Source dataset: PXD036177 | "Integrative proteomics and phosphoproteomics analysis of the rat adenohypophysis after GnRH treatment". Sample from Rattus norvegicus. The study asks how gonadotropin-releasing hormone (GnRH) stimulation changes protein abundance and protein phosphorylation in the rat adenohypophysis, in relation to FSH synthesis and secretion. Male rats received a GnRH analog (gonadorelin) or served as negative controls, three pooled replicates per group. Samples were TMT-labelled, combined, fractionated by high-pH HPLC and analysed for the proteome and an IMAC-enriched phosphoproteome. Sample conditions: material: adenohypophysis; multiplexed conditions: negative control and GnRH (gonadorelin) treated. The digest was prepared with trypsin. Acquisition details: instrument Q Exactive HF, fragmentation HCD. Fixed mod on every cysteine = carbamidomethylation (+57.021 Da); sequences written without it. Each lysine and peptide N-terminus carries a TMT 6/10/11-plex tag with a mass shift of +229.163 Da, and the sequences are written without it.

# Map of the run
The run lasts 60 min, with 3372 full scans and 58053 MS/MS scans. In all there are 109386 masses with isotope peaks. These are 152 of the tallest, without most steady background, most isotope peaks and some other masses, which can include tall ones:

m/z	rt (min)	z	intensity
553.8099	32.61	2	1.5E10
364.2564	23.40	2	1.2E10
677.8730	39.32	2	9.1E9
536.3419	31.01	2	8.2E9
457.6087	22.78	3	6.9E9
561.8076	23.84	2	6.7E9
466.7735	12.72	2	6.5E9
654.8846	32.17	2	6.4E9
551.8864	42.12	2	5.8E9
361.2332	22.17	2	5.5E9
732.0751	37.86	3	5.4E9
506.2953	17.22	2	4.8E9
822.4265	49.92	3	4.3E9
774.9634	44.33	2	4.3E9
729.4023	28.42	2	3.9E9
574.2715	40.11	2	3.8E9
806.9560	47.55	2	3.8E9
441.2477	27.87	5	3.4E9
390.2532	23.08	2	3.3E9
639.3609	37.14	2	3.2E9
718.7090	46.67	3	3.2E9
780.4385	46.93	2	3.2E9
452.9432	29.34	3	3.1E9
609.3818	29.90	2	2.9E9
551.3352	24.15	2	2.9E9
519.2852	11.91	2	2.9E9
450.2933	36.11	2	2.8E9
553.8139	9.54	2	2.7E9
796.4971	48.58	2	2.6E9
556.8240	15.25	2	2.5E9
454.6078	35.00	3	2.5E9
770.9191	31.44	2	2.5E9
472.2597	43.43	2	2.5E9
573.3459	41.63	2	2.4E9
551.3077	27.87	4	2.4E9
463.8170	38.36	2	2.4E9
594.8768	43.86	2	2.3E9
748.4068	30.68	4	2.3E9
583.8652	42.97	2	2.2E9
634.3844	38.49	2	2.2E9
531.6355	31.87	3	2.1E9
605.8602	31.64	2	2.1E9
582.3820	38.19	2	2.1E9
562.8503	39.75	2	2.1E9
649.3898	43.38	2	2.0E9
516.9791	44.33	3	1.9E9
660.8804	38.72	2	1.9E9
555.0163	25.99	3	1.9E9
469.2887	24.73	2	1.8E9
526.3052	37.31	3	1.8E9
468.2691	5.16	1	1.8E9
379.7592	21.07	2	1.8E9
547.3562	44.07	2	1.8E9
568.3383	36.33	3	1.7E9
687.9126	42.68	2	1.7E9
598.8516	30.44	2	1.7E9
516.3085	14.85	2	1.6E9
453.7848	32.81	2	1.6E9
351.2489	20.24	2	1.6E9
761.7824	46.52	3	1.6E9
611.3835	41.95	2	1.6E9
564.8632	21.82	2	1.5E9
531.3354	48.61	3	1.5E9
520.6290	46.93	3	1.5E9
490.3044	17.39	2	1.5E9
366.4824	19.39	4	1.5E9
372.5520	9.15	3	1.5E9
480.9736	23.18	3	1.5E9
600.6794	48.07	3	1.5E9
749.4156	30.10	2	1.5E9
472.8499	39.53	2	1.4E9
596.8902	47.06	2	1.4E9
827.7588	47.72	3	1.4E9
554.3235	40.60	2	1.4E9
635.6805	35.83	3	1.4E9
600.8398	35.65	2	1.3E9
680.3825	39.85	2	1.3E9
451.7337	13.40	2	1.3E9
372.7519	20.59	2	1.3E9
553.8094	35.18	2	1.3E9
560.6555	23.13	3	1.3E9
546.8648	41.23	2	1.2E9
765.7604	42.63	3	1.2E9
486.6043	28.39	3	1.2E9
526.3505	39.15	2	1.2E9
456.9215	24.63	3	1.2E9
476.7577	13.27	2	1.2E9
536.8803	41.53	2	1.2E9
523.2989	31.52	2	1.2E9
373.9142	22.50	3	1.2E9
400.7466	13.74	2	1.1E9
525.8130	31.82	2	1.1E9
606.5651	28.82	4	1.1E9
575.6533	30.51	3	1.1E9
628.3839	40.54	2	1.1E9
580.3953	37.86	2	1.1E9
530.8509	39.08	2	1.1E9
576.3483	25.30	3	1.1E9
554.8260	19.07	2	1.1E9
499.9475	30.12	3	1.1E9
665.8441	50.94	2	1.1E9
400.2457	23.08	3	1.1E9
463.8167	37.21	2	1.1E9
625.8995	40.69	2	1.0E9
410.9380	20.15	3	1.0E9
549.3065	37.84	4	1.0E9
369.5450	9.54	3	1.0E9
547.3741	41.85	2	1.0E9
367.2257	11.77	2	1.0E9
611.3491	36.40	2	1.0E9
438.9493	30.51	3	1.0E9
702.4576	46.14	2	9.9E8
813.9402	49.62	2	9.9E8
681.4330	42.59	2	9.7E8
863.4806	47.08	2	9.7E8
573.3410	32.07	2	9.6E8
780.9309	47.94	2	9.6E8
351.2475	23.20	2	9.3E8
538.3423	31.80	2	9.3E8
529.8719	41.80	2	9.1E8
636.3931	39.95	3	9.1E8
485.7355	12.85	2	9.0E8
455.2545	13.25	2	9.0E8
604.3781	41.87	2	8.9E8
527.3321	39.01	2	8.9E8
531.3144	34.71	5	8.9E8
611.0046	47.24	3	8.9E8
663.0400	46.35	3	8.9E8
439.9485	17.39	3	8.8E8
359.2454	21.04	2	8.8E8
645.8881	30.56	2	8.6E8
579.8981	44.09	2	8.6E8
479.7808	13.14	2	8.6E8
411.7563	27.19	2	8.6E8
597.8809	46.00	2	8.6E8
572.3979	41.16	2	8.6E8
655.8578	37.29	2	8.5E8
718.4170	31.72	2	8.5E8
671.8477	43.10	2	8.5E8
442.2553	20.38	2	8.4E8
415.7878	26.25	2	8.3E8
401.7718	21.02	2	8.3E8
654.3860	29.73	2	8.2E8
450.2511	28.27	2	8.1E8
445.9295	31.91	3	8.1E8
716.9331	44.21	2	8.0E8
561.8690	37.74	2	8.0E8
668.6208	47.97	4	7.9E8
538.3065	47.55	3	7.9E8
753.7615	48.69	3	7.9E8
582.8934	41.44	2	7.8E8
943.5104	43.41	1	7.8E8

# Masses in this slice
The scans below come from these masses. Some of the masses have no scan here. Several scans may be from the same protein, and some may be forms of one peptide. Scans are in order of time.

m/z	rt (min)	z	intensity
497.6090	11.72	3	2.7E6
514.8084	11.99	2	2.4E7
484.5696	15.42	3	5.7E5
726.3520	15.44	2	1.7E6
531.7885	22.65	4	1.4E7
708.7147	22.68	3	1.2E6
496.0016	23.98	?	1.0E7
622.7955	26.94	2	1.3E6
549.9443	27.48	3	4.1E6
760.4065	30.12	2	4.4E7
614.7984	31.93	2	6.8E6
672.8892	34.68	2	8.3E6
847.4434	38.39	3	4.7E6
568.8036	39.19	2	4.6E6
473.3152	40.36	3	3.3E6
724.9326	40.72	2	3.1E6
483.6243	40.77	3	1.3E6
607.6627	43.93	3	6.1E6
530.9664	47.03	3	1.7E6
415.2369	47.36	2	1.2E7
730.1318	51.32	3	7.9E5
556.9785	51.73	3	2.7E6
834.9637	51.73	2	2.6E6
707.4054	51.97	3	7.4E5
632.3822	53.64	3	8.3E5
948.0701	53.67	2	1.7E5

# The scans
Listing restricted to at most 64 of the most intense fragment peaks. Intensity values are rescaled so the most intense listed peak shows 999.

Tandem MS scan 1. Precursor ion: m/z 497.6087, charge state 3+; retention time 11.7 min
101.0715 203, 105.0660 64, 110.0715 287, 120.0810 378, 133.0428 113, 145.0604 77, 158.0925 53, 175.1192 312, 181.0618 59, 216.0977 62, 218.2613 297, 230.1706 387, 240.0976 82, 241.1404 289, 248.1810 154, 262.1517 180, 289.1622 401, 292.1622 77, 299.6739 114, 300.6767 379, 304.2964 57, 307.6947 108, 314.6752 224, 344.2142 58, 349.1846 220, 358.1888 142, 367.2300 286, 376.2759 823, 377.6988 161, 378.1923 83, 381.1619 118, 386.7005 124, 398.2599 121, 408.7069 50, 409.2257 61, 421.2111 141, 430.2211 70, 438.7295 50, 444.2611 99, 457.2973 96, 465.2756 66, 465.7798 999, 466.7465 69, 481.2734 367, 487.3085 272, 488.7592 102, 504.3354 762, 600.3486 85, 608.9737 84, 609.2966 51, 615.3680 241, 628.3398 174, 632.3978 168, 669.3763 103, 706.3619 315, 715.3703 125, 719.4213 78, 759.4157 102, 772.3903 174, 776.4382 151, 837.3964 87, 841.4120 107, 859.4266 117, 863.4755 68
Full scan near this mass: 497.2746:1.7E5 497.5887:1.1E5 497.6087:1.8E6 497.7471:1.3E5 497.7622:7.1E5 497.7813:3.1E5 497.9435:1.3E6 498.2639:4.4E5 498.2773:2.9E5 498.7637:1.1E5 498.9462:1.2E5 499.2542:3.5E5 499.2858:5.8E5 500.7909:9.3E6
Assignment: HNFSGSQQK [firm, 99%]
Peak identities:
101.0715,imm Q
110.0715,imm H
120.0810,imm F
145.0604,int. SG
216.0977,int. SQ
230.1706,tag ion
241.1404,b2++
314.6752,b3++
349.1846,b4-H2O++
358.1888,b4++
367.2300,b1
376.2759,y1
377.6988,b5-H2O++
378.1923,b5-NH3++
386.7005,b5++
421.2111,b6-H2O++
430.2211,b6++
481.2734,b2
487.3085,y2-NH3
504.3354,y2
600.3486,a3
615.3680,y3-NH3
628.3398,b3
632.3978,y3
715.3703,b4
719.4213,y4
759.4157,y5-NH3
772.3903,b5
776.4382,y5
841.4120,b6-H2O
859.4266,b6
863.4755,y6

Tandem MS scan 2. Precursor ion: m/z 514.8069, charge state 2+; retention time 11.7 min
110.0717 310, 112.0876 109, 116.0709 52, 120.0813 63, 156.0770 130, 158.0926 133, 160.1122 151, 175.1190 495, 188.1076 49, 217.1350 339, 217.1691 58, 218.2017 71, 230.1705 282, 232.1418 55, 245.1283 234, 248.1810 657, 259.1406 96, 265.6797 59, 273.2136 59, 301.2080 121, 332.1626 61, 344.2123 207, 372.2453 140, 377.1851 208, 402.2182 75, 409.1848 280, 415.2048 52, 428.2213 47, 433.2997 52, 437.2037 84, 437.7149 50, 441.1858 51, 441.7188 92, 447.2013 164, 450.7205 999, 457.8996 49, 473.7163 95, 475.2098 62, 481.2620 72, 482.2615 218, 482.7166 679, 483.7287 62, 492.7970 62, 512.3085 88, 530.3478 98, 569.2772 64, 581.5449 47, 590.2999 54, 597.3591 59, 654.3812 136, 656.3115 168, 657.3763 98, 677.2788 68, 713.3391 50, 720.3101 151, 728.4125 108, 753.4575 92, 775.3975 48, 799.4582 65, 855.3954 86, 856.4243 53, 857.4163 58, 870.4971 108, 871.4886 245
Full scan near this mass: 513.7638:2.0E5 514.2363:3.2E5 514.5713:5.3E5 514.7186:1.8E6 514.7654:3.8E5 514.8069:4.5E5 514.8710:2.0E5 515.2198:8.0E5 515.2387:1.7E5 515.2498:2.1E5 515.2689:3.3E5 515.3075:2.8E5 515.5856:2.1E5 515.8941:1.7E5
Assignment: AAPQGVTR [firm, 99%]
Peak identities:
112.0876,imm R-NH3
158.0926,y1-NH3
175.1190,y1
230.1705,tag ion
259.1406,y2-NH3
273.2136,a1
301.2080,b1
372.2453,b2
597.3591,b4
654.3812,b5
657.3763,y6
728.4125,y7
753.4575,b6

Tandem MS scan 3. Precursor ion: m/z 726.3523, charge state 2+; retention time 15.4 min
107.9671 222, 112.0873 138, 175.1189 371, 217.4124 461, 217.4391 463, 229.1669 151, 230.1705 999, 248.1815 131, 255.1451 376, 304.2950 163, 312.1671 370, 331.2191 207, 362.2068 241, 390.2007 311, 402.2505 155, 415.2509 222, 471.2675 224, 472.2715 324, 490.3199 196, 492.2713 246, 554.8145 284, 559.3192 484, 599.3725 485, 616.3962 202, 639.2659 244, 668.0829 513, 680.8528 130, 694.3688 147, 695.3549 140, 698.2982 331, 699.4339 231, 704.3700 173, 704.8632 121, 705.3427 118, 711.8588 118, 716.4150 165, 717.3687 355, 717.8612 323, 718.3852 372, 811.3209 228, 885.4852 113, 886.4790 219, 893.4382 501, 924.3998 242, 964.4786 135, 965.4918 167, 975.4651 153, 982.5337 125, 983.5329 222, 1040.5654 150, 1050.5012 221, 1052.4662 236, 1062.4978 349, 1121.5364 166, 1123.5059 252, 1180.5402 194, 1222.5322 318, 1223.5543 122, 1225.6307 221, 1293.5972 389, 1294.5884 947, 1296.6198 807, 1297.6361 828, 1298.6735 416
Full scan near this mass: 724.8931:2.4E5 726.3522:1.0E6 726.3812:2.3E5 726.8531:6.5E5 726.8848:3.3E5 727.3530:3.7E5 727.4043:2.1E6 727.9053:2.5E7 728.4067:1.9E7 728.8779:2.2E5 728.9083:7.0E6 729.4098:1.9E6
Assignment: CSCSSLQAGPR [firm, 99%]
Peak identities:
112.0873,imm R-NH3
175.1189,y1
230.1705,tag ion
255.1451,y2-NH3
312.1671,y3-NH3
362.2068,a1
390.2007,b1
811.3209,b5
924.3998,b6
975.4651,y9
1052.4662,b7
1062.4978,y10
1123.5059,b8
1180.5402,b9

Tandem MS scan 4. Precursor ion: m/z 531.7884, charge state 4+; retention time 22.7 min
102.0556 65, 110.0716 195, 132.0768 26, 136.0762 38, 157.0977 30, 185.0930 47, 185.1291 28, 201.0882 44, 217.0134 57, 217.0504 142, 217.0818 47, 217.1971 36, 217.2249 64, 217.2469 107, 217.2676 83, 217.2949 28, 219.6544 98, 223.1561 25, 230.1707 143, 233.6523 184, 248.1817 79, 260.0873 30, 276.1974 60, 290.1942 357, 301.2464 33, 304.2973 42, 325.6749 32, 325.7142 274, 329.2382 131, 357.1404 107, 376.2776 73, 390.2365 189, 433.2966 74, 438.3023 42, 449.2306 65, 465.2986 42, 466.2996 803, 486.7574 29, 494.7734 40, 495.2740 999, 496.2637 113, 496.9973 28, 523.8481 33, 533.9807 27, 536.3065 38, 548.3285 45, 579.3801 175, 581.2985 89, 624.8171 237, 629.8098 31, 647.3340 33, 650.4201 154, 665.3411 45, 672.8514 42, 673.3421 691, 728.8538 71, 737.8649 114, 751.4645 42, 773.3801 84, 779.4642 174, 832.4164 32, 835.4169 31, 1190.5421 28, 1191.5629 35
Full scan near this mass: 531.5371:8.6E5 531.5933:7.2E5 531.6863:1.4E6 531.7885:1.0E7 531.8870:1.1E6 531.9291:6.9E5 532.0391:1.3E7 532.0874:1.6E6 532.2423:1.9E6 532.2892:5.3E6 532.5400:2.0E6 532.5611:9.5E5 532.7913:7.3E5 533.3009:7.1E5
Assignment: VHLAEPSGDPARECK [firm, 99%]
Peak identities:
102.0556,imm E
110.0716,imm H
157.0977,int. PS-CO
185.0930,int. PS
185.1291,int. LA
201.0882,int. AE
230.1707,tag ion
233.6523,b2++
260.0873,int. SGD
290.1942,b3++
301.2464,a1
325.7142,b4++
329.2382,b1
357.1404,int. PSGD
376.2776,y1
390.2365,b5++
438.3023,a2
449.2306,y10+++
466.2996,b2
486.7574,y6-NH3++
495.2740,y6++
536.3065,y2
579.3801,b3
581.2985,y8++
624.8171,y9++
647.3340,y3-H2O
650.4201,b4
665.3411,y3
673.3421,y10++
728.8538,y11-H2O++
737.8649,y11++
751.4645,a5
773.3801,y12++
779.4642,b5

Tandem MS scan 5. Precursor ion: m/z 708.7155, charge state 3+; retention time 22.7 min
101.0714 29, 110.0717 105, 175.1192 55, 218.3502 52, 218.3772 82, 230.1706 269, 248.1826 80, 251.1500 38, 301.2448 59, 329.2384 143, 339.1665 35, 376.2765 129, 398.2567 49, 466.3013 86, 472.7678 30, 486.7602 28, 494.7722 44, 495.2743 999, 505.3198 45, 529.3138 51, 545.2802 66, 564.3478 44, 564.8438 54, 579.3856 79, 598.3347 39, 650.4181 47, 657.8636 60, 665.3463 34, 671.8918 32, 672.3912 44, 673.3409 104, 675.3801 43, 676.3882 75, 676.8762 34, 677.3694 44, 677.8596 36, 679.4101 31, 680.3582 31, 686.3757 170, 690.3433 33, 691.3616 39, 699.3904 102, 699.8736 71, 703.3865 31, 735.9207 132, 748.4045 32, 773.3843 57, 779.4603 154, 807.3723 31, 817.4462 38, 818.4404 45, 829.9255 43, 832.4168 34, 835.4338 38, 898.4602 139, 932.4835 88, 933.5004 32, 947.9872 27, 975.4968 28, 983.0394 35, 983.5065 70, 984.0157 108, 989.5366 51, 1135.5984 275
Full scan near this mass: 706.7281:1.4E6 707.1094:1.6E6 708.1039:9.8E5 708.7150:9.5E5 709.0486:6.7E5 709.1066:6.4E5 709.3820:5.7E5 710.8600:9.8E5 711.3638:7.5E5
The same neutral mass as scan 4, at another charge and at about the same time. Recurring here: that scan's b3, b4, b5, y1, y3, y6++, y10++ and y12++.
Assignment: VHLAEPSGDPARECK [firm, 98%]
Peak identities:
110.0717,imm H
230.1706,tag ion
251.1500,int. HL
301.2448,a1
329.2384,b1
376.2765,y1
466.3013,b2
486.7602,y6-NH3++
495.2743,y6++
579.3856,b3
650.4181,b4
665.3463,y3
673.3409,y10++
773.3843,y12++
779.4603,b5
829.9255,y13++
898.4602,y14++
989.5366,y6
1135.5984,b9

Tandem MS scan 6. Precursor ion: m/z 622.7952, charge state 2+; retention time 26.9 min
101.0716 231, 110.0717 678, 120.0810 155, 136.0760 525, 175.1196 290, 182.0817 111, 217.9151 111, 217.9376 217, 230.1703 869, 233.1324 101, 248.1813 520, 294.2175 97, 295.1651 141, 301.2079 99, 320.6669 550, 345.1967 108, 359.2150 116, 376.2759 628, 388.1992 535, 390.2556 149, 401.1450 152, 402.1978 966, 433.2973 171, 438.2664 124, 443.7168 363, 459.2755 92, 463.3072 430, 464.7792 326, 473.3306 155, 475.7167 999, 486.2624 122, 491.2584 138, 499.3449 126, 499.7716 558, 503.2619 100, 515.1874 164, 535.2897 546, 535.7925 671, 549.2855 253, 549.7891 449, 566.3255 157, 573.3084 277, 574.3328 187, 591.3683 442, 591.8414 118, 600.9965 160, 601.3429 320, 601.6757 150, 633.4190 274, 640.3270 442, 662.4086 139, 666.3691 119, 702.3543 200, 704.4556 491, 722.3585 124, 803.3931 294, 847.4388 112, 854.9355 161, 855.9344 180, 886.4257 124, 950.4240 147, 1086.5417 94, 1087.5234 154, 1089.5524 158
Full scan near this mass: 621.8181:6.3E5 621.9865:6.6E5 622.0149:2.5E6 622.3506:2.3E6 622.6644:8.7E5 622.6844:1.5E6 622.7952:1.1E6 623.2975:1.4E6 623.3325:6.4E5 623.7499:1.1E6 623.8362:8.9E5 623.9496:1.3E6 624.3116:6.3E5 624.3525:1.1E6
Assignment: AHSDYM[+15.9949]LY [firm, 99%]
Peak identities:
110.0717,imm H
136.0760,imm Y
182.0817,y1
230.1703,tag ion
295.1651,y2
301.2079,b1
320.6669,b4++
402.1978,b5++
438.2664,b2
475.7167,b6++
640.3270,b4
803.3931,b5
886.4257,b6-CH4SO
950.4240,b6

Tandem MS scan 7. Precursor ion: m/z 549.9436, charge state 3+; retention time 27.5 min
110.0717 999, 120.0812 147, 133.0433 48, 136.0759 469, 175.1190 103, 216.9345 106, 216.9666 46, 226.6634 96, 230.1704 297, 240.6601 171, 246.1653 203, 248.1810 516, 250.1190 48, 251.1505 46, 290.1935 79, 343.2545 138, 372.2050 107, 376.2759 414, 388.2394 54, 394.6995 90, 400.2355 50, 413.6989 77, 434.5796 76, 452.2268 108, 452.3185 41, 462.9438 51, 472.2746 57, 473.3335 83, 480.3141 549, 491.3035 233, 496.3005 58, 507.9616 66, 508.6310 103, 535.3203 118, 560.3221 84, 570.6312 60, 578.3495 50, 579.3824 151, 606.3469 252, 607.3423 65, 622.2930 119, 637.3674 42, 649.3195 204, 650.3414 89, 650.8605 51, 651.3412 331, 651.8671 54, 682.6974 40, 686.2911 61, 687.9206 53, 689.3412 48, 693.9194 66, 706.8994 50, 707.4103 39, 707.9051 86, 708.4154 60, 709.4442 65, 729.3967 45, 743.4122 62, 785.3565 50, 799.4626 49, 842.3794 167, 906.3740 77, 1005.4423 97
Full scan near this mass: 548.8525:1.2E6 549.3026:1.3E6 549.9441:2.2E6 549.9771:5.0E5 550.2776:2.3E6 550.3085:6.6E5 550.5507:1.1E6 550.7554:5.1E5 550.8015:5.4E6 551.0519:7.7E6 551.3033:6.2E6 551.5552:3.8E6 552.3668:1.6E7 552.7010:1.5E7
Assignment: IHVYGYSM[+15.9949]GYGR [firm, 99%]
Peak identities:
110.0717,imm H
136.0759,imm Y
175.1190,y1
230.1704,tag ion
240.6601,b2++
290.1935,b3++
343.2545,b1
400.2355,b5++
452.2268,y4
452.3185,a2
480.3141,b2
579.3824,b3
622.2930,y6-CH4SO
686.2911,y6
785.3565,y7-CH4SO
799.4626,b5
842.3794,y8-CH4SO
906.3740,y8
1005.4423,y9-CH4SO

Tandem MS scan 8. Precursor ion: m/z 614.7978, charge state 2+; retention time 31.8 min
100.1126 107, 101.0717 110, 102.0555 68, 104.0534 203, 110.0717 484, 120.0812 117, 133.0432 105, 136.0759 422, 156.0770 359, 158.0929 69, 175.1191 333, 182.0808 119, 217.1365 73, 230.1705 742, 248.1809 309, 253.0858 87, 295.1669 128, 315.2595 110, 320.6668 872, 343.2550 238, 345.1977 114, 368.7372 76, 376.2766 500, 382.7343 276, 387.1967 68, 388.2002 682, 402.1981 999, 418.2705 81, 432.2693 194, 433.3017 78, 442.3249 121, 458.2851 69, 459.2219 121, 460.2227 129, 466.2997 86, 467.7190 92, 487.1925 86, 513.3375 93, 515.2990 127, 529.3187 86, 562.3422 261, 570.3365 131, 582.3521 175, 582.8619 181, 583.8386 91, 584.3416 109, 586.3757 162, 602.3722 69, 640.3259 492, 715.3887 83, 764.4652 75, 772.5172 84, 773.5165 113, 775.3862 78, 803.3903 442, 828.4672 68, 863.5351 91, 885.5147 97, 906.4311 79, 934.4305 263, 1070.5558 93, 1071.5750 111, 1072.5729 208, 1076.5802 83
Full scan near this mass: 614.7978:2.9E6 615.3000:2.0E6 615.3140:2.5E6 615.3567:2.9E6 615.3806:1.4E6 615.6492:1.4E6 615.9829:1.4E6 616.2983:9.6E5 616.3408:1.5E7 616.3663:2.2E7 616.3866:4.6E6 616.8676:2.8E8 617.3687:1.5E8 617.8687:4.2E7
Relative to scan 6, the neutral mass is about 15.99 Da lighter. Recurring here: that scan's b4, b4++, b5, b5++, y1 and y2. Moved by the same mass, divided by the ion's charge: that scan's b6 to 934.4305, b6++ to 467.7190.
Assignment: AHSDYMLY [good, 85%]
Peak identities:
104.0534,imm M
110.0717,imm H
136.0759,imm Y
182.0808,y1
230.1705,tag ion
295.1669,y2
320.6668,b4++
402.1981,b5++
467.7190,b6++
640.3259,b4
803.3903,b5
906.4311,a6
934.4305,b6

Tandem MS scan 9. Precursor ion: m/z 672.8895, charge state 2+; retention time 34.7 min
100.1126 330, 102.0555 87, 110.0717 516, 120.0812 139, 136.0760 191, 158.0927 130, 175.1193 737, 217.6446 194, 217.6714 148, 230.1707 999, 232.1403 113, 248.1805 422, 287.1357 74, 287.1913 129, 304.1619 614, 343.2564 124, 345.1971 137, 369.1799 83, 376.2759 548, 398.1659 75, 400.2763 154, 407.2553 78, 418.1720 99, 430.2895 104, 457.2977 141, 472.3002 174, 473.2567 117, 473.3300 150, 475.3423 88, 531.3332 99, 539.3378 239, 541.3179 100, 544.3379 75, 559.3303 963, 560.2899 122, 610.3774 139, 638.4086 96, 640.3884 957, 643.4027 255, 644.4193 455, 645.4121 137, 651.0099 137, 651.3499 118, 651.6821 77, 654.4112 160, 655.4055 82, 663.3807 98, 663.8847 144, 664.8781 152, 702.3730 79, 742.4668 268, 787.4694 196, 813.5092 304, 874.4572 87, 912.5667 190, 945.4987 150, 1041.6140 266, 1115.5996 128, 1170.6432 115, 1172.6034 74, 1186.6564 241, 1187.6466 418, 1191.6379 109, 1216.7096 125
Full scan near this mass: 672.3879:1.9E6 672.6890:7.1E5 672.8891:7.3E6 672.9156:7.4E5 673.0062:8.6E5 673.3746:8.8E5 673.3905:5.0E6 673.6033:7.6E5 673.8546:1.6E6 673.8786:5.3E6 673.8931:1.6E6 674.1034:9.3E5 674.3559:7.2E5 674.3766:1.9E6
Assignment: GLGSVVAVEER [firm, 99%]
Peak identities:
102.0555,imm E
158.0927,y1-NH3
175.1193,y1
230.1707,tag ion
287.1357,y2-NH3
287.1913,b1
304.1619,y2
400.2763,b2
457.2977,b3
473.2567,y9++
544.3379,b4
643.4027,b5
663.8847,prec-H2O++
702.3730,y6
742.4668,b6
813.5092,b7
912.5667,b8
945.4987,y9
1041.6140,b9
1170.6432,b10

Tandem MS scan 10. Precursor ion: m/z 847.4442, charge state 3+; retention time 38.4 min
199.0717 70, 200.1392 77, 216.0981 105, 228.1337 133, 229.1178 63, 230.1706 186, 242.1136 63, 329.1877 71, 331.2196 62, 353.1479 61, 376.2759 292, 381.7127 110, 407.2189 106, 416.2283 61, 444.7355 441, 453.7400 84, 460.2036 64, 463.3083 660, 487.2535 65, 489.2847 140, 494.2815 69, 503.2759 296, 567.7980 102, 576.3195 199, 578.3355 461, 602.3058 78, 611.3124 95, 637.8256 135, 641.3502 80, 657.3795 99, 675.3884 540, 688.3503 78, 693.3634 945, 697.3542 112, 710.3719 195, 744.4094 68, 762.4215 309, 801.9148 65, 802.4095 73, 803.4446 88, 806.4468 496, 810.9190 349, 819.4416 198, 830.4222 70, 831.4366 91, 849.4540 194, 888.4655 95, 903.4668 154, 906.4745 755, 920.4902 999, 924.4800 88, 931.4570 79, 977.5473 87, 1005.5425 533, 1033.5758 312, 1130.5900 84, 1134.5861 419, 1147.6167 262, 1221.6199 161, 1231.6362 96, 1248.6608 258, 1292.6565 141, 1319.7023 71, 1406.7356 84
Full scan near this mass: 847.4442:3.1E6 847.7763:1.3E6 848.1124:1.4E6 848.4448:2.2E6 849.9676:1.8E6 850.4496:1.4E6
Assignment: TSASVSSGVESATNLNLDDSK [firm, 99%]
Peak identities:
200.1392,int. NL-CO
216.0981,int. TN
228.1337,int. NL
229.1178,int. VE
230.1706,tag ion
331.2196,b1
376.2759,y1
463.3083,y2
489.2847,b3
576.3195,b4
578.3355,y3
657.3795,b5-H2O
675.3884,b5
693.3634,y4
744.4094,b6-H2O
762.4215,b6
806.4468,y5
831.4366,b7-H2O
849.4540,b7
888.4655,b8-H2O
903.4668,y6-NH3
906.4745,b8
920.4902,y6
977.5473,a9
1005.5425,b9
1033.5758,y7
1130.5900,y8-NH3
1134.5861,b10
1147.6167,y8
1221.6199,b11
1231.6362,y9-NH3
1248.6608,y9
1292.6565,b12
1319.7023,y10
1406.7356,y11

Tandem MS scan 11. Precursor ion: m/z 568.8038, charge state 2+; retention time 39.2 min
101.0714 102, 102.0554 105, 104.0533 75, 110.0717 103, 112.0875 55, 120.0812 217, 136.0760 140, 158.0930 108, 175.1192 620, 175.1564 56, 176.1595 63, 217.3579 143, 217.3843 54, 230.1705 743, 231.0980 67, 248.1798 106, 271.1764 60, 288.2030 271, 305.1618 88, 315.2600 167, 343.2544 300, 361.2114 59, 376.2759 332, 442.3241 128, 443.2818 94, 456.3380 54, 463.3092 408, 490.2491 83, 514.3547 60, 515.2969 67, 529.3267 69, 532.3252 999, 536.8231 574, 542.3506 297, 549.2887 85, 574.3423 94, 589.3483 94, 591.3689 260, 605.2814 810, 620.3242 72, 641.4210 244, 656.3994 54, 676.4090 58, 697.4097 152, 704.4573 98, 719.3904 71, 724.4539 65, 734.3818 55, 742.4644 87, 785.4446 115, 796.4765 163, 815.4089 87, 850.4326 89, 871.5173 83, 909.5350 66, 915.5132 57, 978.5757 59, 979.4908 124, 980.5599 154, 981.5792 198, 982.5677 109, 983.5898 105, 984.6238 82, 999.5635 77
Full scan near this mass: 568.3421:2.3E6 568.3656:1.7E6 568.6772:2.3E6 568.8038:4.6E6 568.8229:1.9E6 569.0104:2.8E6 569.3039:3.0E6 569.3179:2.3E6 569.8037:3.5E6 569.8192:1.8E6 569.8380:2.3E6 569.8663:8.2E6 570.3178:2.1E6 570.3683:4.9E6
Assignment: MEDPLFR [firm, 98%]
Peak identities:
102.0554,imm E
104.0533,imm M
112.0875,imm R-NH3
120.0812,imm F
158.0930,y1-NH3
175.1192,y1
230.1705,tag ion
305.1618,y2-NH3
361.2114,b1
490.2491,b2
515.2969,y4-NH3
532.3252,y4
605.2814,b3
Apparently also in the isolation window: VNVVTEQLQSK [z=3] - y1 376.2759, b2 443.2818, y2 463.3092, b3 542.3506, y3 591.3689, b4 641.4210, b5 742.4644, b7 999.5635

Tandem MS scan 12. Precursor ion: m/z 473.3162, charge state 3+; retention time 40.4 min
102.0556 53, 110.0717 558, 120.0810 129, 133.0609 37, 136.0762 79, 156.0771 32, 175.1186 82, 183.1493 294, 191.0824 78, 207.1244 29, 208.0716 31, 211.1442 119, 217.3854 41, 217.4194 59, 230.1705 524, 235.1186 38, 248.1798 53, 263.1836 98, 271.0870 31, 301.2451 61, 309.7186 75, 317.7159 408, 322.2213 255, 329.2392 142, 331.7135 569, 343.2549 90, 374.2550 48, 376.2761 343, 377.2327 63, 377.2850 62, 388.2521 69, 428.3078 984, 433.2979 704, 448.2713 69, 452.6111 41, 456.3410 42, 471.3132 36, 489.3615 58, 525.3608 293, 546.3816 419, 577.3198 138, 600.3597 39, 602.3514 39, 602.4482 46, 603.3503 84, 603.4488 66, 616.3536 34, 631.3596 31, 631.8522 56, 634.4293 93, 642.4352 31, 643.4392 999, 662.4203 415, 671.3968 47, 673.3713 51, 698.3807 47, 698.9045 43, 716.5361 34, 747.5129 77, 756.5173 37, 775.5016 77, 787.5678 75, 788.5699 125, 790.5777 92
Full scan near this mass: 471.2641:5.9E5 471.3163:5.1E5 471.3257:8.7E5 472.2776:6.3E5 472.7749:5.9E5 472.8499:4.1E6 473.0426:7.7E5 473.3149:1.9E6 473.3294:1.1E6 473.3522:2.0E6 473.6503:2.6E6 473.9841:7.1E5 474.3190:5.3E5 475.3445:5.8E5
Assignment: VVPHLPLGK [firm, 99%]
Peak identities:
110.0717,imm H
183.1493,int. LP-CO
207.1244,int. PH-CO
211.1442,int. LP
230.1705,tag ion
235.1186,int. PH
301.2451,a1
322.2213,y4++
329.2392,b1
331.7135,b4++
376.2761,y1
388.2521,b5++
428.3078,b2
433.2979,y2
525.3608,b3
546.3816,y3
634.4293,a4
643.4392,y4
662.4203,b4
747.5129,a5
756.5173,y5
775.5016,b5

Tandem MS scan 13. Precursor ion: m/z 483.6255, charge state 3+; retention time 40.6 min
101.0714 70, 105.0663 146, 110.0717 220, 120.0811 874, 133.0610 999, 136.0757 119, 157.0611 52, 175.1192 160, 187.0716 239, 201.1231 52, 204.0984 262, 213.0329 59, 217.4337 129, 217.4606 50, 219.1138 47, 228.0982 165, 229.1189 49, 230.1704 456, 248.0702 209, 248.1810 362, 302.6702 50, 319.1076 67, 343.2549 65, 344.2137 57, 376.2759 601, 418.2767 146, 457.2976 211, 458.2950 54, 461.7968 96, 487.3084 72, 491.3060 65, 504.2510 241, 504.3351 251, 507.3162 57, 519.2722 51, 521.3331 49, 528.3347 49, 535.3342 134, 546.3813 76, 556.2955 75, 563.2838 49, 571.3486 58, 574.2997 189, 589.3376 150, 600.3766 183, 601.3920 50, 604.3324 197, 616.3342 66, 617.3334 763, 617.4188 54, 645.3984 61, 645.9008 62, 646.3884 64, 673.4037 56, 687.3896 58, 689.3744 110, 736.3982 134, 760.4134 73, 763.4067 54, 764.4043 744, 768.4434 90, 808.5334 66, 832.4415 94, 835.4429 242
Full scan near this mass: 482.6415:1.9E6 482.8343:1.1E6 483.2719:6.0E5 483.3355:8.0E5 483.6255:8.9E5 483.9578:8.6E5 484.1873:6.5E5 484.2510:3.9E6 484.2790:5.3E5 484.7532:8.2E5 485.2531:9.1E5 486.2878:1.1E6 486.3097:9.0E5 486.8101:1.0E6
Assignment: NLM[+15.9949]IDIQK [good, 90%]
Peak identities:
101.0714,imm Q
230.1704,tag ion
344.2137,b1
376.2759,y1
457.2976,b2
487.3084,y2-NH3
504.3351,y2
604.3324,b3
617.4188,y3
768.4434,b5-CH4SO
832.4415,b5

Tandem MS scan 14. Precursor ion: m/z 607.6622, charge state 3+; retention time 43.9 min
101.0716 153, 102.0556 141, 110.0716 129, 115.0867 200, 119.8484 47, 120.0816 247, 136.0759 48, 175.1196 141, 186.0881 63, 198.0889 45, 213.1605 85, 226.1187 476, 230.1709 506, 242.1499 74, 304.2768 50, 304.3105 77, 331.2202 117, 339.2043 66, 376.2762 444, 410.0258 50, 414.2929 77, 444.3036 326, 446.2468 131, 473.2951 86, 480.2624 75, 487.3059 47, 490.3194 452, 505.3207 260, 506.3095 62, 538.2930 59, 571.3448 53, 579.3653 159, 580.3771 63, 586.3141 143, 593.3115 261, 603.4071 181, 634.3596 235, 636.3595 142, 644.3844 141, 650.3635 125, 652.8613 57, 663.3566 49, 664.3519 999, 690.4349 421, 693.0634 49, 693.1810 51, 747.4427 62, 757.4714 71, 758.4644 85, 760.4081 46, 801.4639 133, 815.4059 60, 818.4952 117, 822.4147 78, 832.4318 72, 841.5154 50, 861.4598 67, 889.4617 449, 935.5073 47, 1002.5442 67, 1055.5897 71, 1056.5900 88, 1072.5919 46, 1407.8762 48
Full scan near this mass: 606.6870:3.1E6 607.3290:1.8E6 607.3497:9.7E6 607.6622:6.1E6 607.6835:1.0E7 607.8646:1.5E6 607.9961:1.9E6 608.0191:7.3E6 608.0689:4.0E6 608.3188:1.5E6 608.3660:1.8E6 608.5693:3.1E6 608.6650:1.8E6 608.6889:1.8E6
Assignment: no peptide assigned
Some peaks fit a peptide that may have been co-isolated: TDFAPQLQSLNK [z=3] - y1 376.2762, b2 446.2468, y2 490.3194, b3 593.3115, y3 603.4071, b4 664.3519, y4 690.4349, y5 818.4952, b6 889.4617, b7 1002.5442

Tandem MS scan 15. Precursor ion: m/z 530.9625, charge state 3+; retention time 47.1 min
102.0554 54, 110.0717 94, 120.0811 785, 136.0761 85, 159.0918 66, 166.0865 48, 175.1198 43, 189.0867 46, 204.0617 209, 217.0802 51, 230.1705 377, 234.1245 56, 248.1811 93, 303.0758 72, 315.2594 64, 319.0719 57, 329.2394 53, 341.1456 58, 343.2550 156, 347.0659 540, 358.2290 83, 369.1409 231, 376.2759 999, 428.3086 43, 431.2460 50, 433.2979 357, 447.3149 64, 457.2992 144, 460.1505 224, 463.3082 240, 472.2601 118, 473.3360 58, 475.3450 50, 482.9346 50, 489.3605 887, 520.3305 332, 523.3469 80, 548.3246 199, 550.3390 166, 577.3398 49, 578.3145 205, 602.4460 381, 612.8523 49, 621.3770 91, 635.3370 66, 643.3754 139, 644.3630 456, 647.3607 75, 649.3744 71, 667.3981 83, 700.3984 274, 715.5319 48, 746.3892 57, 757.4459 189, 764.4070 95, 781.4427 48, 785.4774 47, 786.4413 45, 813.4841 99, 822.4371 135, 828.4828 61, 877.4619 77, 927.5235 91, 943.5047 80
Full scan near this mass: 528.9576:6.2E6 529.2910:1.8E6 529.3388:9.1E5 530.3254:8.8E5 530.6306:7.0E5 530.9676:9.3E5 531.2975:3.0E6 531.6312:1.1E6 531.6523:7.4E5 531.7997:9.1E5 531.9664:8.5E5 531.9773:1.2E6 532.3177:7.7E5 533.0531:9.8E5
Assignment: NSFPFFASSK picked at isotope +1 [firm, 99%]
Peak identities:
120.0811,imm F
230.1705,tag ion
376.2759,y1
431.2460,b2
463.3082,y2
550.3390,y3
578.3145,b3
621.3770,y4
822.4371,b5

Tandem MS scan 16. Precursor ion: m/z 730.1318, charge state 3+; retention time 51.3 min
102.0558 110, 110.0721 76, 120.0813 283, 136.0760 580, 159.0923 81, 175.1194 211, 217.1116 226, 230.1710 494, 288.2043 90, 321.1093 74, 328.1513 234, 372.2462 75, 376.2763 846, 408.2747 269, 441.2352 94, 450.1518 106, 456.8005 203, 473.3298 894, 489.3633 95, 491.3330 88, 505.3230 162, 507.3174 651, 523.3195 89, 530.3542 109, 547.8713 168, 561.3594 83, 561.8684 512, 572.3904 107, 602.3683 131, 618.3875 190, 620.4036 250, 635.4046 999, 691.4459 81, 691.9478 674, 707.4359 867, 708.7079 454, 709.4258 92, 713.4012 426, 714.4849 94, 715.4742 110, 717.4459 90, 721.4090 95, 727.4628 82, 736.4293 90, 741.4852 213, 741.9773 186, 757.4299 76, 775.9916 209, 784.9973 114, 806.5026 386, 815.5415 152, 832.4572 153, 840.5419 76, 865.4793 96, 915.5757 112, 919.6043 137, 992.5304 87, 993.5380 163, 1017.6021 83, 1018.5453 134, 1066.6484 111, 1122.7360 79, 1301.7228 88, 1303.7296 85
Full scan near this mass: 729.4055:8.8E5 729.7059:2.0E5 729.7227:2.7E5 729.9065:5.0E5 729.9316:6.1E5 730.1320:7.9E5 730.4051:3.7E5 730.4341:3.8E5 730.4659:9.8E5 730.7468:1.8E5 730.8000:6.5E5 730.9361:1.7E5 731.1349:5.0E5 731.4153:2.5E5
Assignment: VKEPPIFLVSIMK [good, 90%]
Peak identities:
102.0558,imm E
120.0813,imm F
230.1710,tag ion
376.2763,y1
408.2747,b3++
456.8005,b4++
505.3230,b5++
507.3174,y2
561.8684,b6++
620.4036,y3
635.4046,b7++
691.9478,b8++
707.4359,y4
741.4852,b9++
775.9916,b10-H2O++
784.9973,b10++
806.5026,y5
815.5415,b3
1066.6484,y7
1122.7360,b6

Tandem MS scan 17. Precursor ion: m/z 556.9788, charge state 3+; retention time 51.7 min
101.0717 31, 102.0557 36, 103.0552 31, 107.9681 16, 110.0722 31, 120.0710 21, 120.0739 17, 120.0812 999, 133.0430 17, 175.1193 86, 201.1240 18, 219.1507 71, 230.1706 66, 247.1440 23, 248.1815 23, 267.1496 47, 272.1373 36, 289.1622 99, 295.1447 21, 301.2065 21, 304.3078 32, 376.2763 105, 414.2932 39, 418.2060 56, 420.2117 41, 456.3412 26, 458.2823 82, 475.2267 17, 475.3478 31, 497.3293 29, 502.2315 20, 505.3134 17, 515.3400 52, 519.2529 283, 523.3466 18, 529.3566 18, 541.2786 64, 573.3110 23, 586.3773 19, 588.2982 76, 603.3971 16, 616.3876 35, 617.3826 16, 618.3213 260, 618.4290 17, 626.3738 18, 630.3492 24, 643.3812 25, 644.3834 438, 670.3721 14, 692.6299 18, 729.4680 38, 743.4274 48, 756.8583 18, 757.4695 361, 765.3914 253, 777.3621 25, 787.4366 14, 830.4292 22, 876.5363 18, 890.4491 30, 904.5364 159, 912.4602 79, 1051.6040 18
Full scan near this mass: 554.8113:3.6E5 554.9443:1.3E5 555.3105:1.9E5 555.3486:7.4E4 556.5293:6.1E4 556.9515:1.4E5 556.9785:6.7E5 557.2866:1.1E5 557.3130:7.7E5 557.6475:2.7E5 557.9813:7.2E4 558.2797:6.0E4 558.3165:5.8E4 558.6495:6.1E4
Assignment: ALTELFFVTENR [firm, 99%]
Peak identities:
102.0557,imm E
120.0812,imm F
175.1193,y1
201.1240,int. VT
219.1507,int. FV-CO
230.1706,tag ion
247.1440,int. FV
267.1496,int. FF-CO
272.1373,y2-NH3
289.1622,y2
295.1447,int. FF
301.2065,b1
414.2932,b2
418.2060,y3
497.3293,b3-H2O
502.2315,y4-NH3
515.3400,b3
519.2529,y4
616.3876,a4
618.3213,y5
626.3738,b4-H2O
644.3834,b4
729.4680,a5
757.4695,b5
765.3914,y6
876.5363,a6
904.5364,b6
912.4602,y7
1051.6040,b7

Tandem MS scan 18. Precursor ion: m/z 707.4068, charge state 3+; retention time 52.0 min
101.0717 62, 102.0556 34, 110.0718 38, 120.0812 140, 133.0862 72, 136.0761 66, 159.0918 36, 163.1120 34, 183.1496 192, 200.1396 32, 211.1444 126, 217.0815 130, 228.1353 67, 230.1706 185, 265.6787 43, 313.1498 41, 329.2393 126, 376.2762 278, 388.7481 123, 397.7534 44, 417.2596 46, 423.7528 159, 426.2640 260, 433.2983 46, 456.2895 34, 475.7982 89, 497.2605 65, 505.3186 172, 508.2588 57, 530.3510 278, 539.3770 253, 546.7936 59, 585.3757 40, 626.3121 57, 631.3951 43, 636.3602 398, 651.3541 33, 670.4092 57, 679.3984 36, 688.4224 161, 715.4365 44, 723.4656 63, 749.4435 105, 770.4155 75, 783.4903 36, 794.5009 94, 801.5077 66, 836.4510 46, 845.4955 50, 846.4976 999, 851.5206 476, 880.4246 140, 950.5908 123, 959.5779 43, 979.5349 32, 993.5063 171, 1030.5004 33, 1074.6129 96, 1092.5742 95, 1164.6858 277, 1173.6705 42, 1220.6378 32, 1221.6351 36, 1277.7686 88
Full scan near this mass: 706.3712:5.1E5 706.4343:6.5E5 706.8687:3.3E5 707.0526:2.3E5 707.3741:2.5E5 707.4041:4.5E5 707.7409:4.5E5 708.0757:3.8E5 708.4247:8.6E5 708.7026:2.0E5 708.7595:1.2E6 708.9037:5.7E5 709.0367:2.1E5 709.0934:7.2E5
Assignment: YN[+0.9840]SLGDLVQVLGTPGK [firm, 98%]
Peak identities:
101.0717,imm Q
136.0761,imm Y
230.1706,tag ion
265.6787,y3++
313.1498,int. GTPG
376.2762,y1
433.2983,y2
508.2588,b2
530.3510,y3
631.3951,y4
670.4092,y5-H2O
688.4224,y5
783.4903,y6-H2O
801.5077,y6
880.4246,b6
993.5063,b7
1092.5742,b8
1220.6378,b9
1221.6351,b9 iso1

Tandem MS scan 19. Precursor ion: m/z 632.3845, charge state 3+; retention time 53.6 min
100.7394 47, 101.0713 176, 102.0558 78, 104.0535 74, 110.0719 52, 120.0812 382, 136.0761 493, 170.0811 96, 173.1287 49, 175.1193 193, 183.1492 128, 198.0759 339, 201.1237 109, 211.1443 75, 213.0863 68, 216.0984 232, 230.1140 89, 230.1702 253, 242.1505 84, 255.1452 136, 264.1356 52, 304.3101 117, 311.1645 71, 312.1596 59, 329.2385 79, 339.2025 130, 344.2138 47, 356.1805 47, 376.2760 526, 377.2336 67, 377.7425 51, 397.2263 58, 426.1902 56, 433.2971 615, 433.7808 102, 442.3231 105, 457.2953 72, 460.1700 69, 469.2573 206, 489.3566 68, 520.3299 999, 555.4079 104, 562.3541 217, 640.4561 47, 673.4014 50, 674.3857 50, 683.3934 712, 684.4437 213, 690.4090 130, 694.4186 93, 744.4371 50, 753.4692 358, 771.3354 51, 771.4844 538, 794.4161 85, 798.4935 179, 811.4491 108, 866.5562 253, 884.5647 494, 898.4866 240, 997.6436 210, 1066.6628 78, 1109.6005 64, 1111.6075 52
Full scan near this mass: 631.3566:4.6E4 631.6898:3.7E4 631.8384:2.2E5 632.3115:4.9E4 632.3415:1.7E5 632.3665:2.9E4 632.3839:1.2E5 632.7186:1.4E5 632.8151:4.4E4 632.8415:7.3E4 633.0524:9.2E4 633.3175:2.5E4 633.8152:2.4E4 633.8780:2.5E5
Assignment: VILESLLSQYSGK [firm, 99%]
Peak identities:
101.0713,imm Q
102.0558,imm E
136.0761,imm Y
173.1287,int. SL-CO
201.1237,int. SL
216.0984,int. SQ
230.1702,tag ion
329.2385,b1
376.2760,y1
397.2263,y5-H2O++
433.2971,y2
442.3231,b2
520.3299,y3
555.4079,b3
683.3934,y4
684.4437,b4
753.4692,b5-H2O
771.4844,b5
811.4491,y5
866.5562,b6-H2O
884.5647,b6
898.4866,y6
997.6436,b7
1066.6628,b8-H2O

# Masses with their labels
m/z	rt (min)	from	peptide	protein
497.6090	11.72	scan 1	HNFSGSQQK	Zzef1
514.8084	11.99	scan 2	AAPQGVTR	Larp4
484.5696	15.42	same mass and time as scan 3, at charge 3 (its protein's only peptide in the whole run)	CSCSSLQAGPR	Klhdc8b (rests on one peptide)
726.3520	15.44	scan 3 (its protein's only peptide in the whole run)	CSCSSLQAGPR	Klhdc8b (rests on one peptide)
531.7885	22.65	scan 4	VHLAEPSGDPARECK	Phpt1
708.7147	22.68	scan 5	VHLAEPSGDPARECK	Phpt1
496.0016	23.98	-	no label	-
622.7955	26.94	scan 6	AHSDYM[+15.9949]LY	Cadm1
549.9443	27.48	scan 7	IHVYGYSM[+15.9949]GYGR	Phpt1
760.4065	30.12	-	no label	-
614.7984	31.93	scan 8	AHSDYMLY	Cadm1
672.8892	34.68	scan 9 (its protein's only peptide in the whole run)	GLGSVVAVEER	Man2b2 (rests on one peptide)
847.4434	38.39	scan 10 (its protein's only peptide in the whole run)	TSASVSSGVESATNLNLDDSK	Ttgn1 (rests on one peptide)
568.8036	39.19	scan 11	MEDPLFR	Nhlrc3
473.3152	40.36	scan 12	VVPHLPLGK	Zzef1
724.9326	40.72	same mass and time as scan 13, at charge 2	NLM[+15.9949]IDIQK	Cadm1
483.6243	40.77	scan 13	NLM[+15.9949]IDIQK	Cadm1
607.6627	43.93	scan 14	no label	-
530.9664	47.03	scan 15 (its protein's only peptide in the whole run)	NSFPFFASSK picked at isotope +1	Rictor (rests on one peptide)
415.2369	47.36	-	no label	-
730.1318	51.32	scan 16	VKEPPIFLVSIMK	-
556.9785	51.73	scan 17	ALTELFFVTENR	Zzef1
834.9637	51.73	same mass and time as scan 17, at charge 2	ALTELFFVTENR	Zzef1
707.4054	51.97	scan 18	YN[+0.9840]SLGDLVQVLGTPGK	Nhlrc3
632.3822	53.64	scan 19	VILESLLSQYSGK	Zzef1
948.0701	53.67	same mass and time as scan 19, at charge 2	VILESLLSQYSGK	Zzef1

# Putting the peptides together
- Scans 1, 12, 17 and 19: 4 peptides of Zinc finger ZZ-type and EF-hand domain containing 1 (Zzef1, D3ZG78). These scans cover residues 1007-1019, 2760-2768, 2822-2830 and 2902-2913 of its 2965 residues.
- Scans 4, 5 and 7: 2 peptides of 14 kDa phosphohistidine phosphatase (Phpt1, A6JT83). These scans cover residues 26-40 and 87-98 of its 124 residues.
- Scans 6, 8 and 13: 2 peptides of Cell adhesion molecule 1 (Cadm1, A0ABK0L8B4). These scans cover residues 149-156 and 325-332 of its 390 residues.
- Scans 11 and 18: 2 peptides of NHL repeat-containing protein 3 (Nhlrc3, A6JV97). These scans cover residues 80-86 and 177-192 of its 401 residues.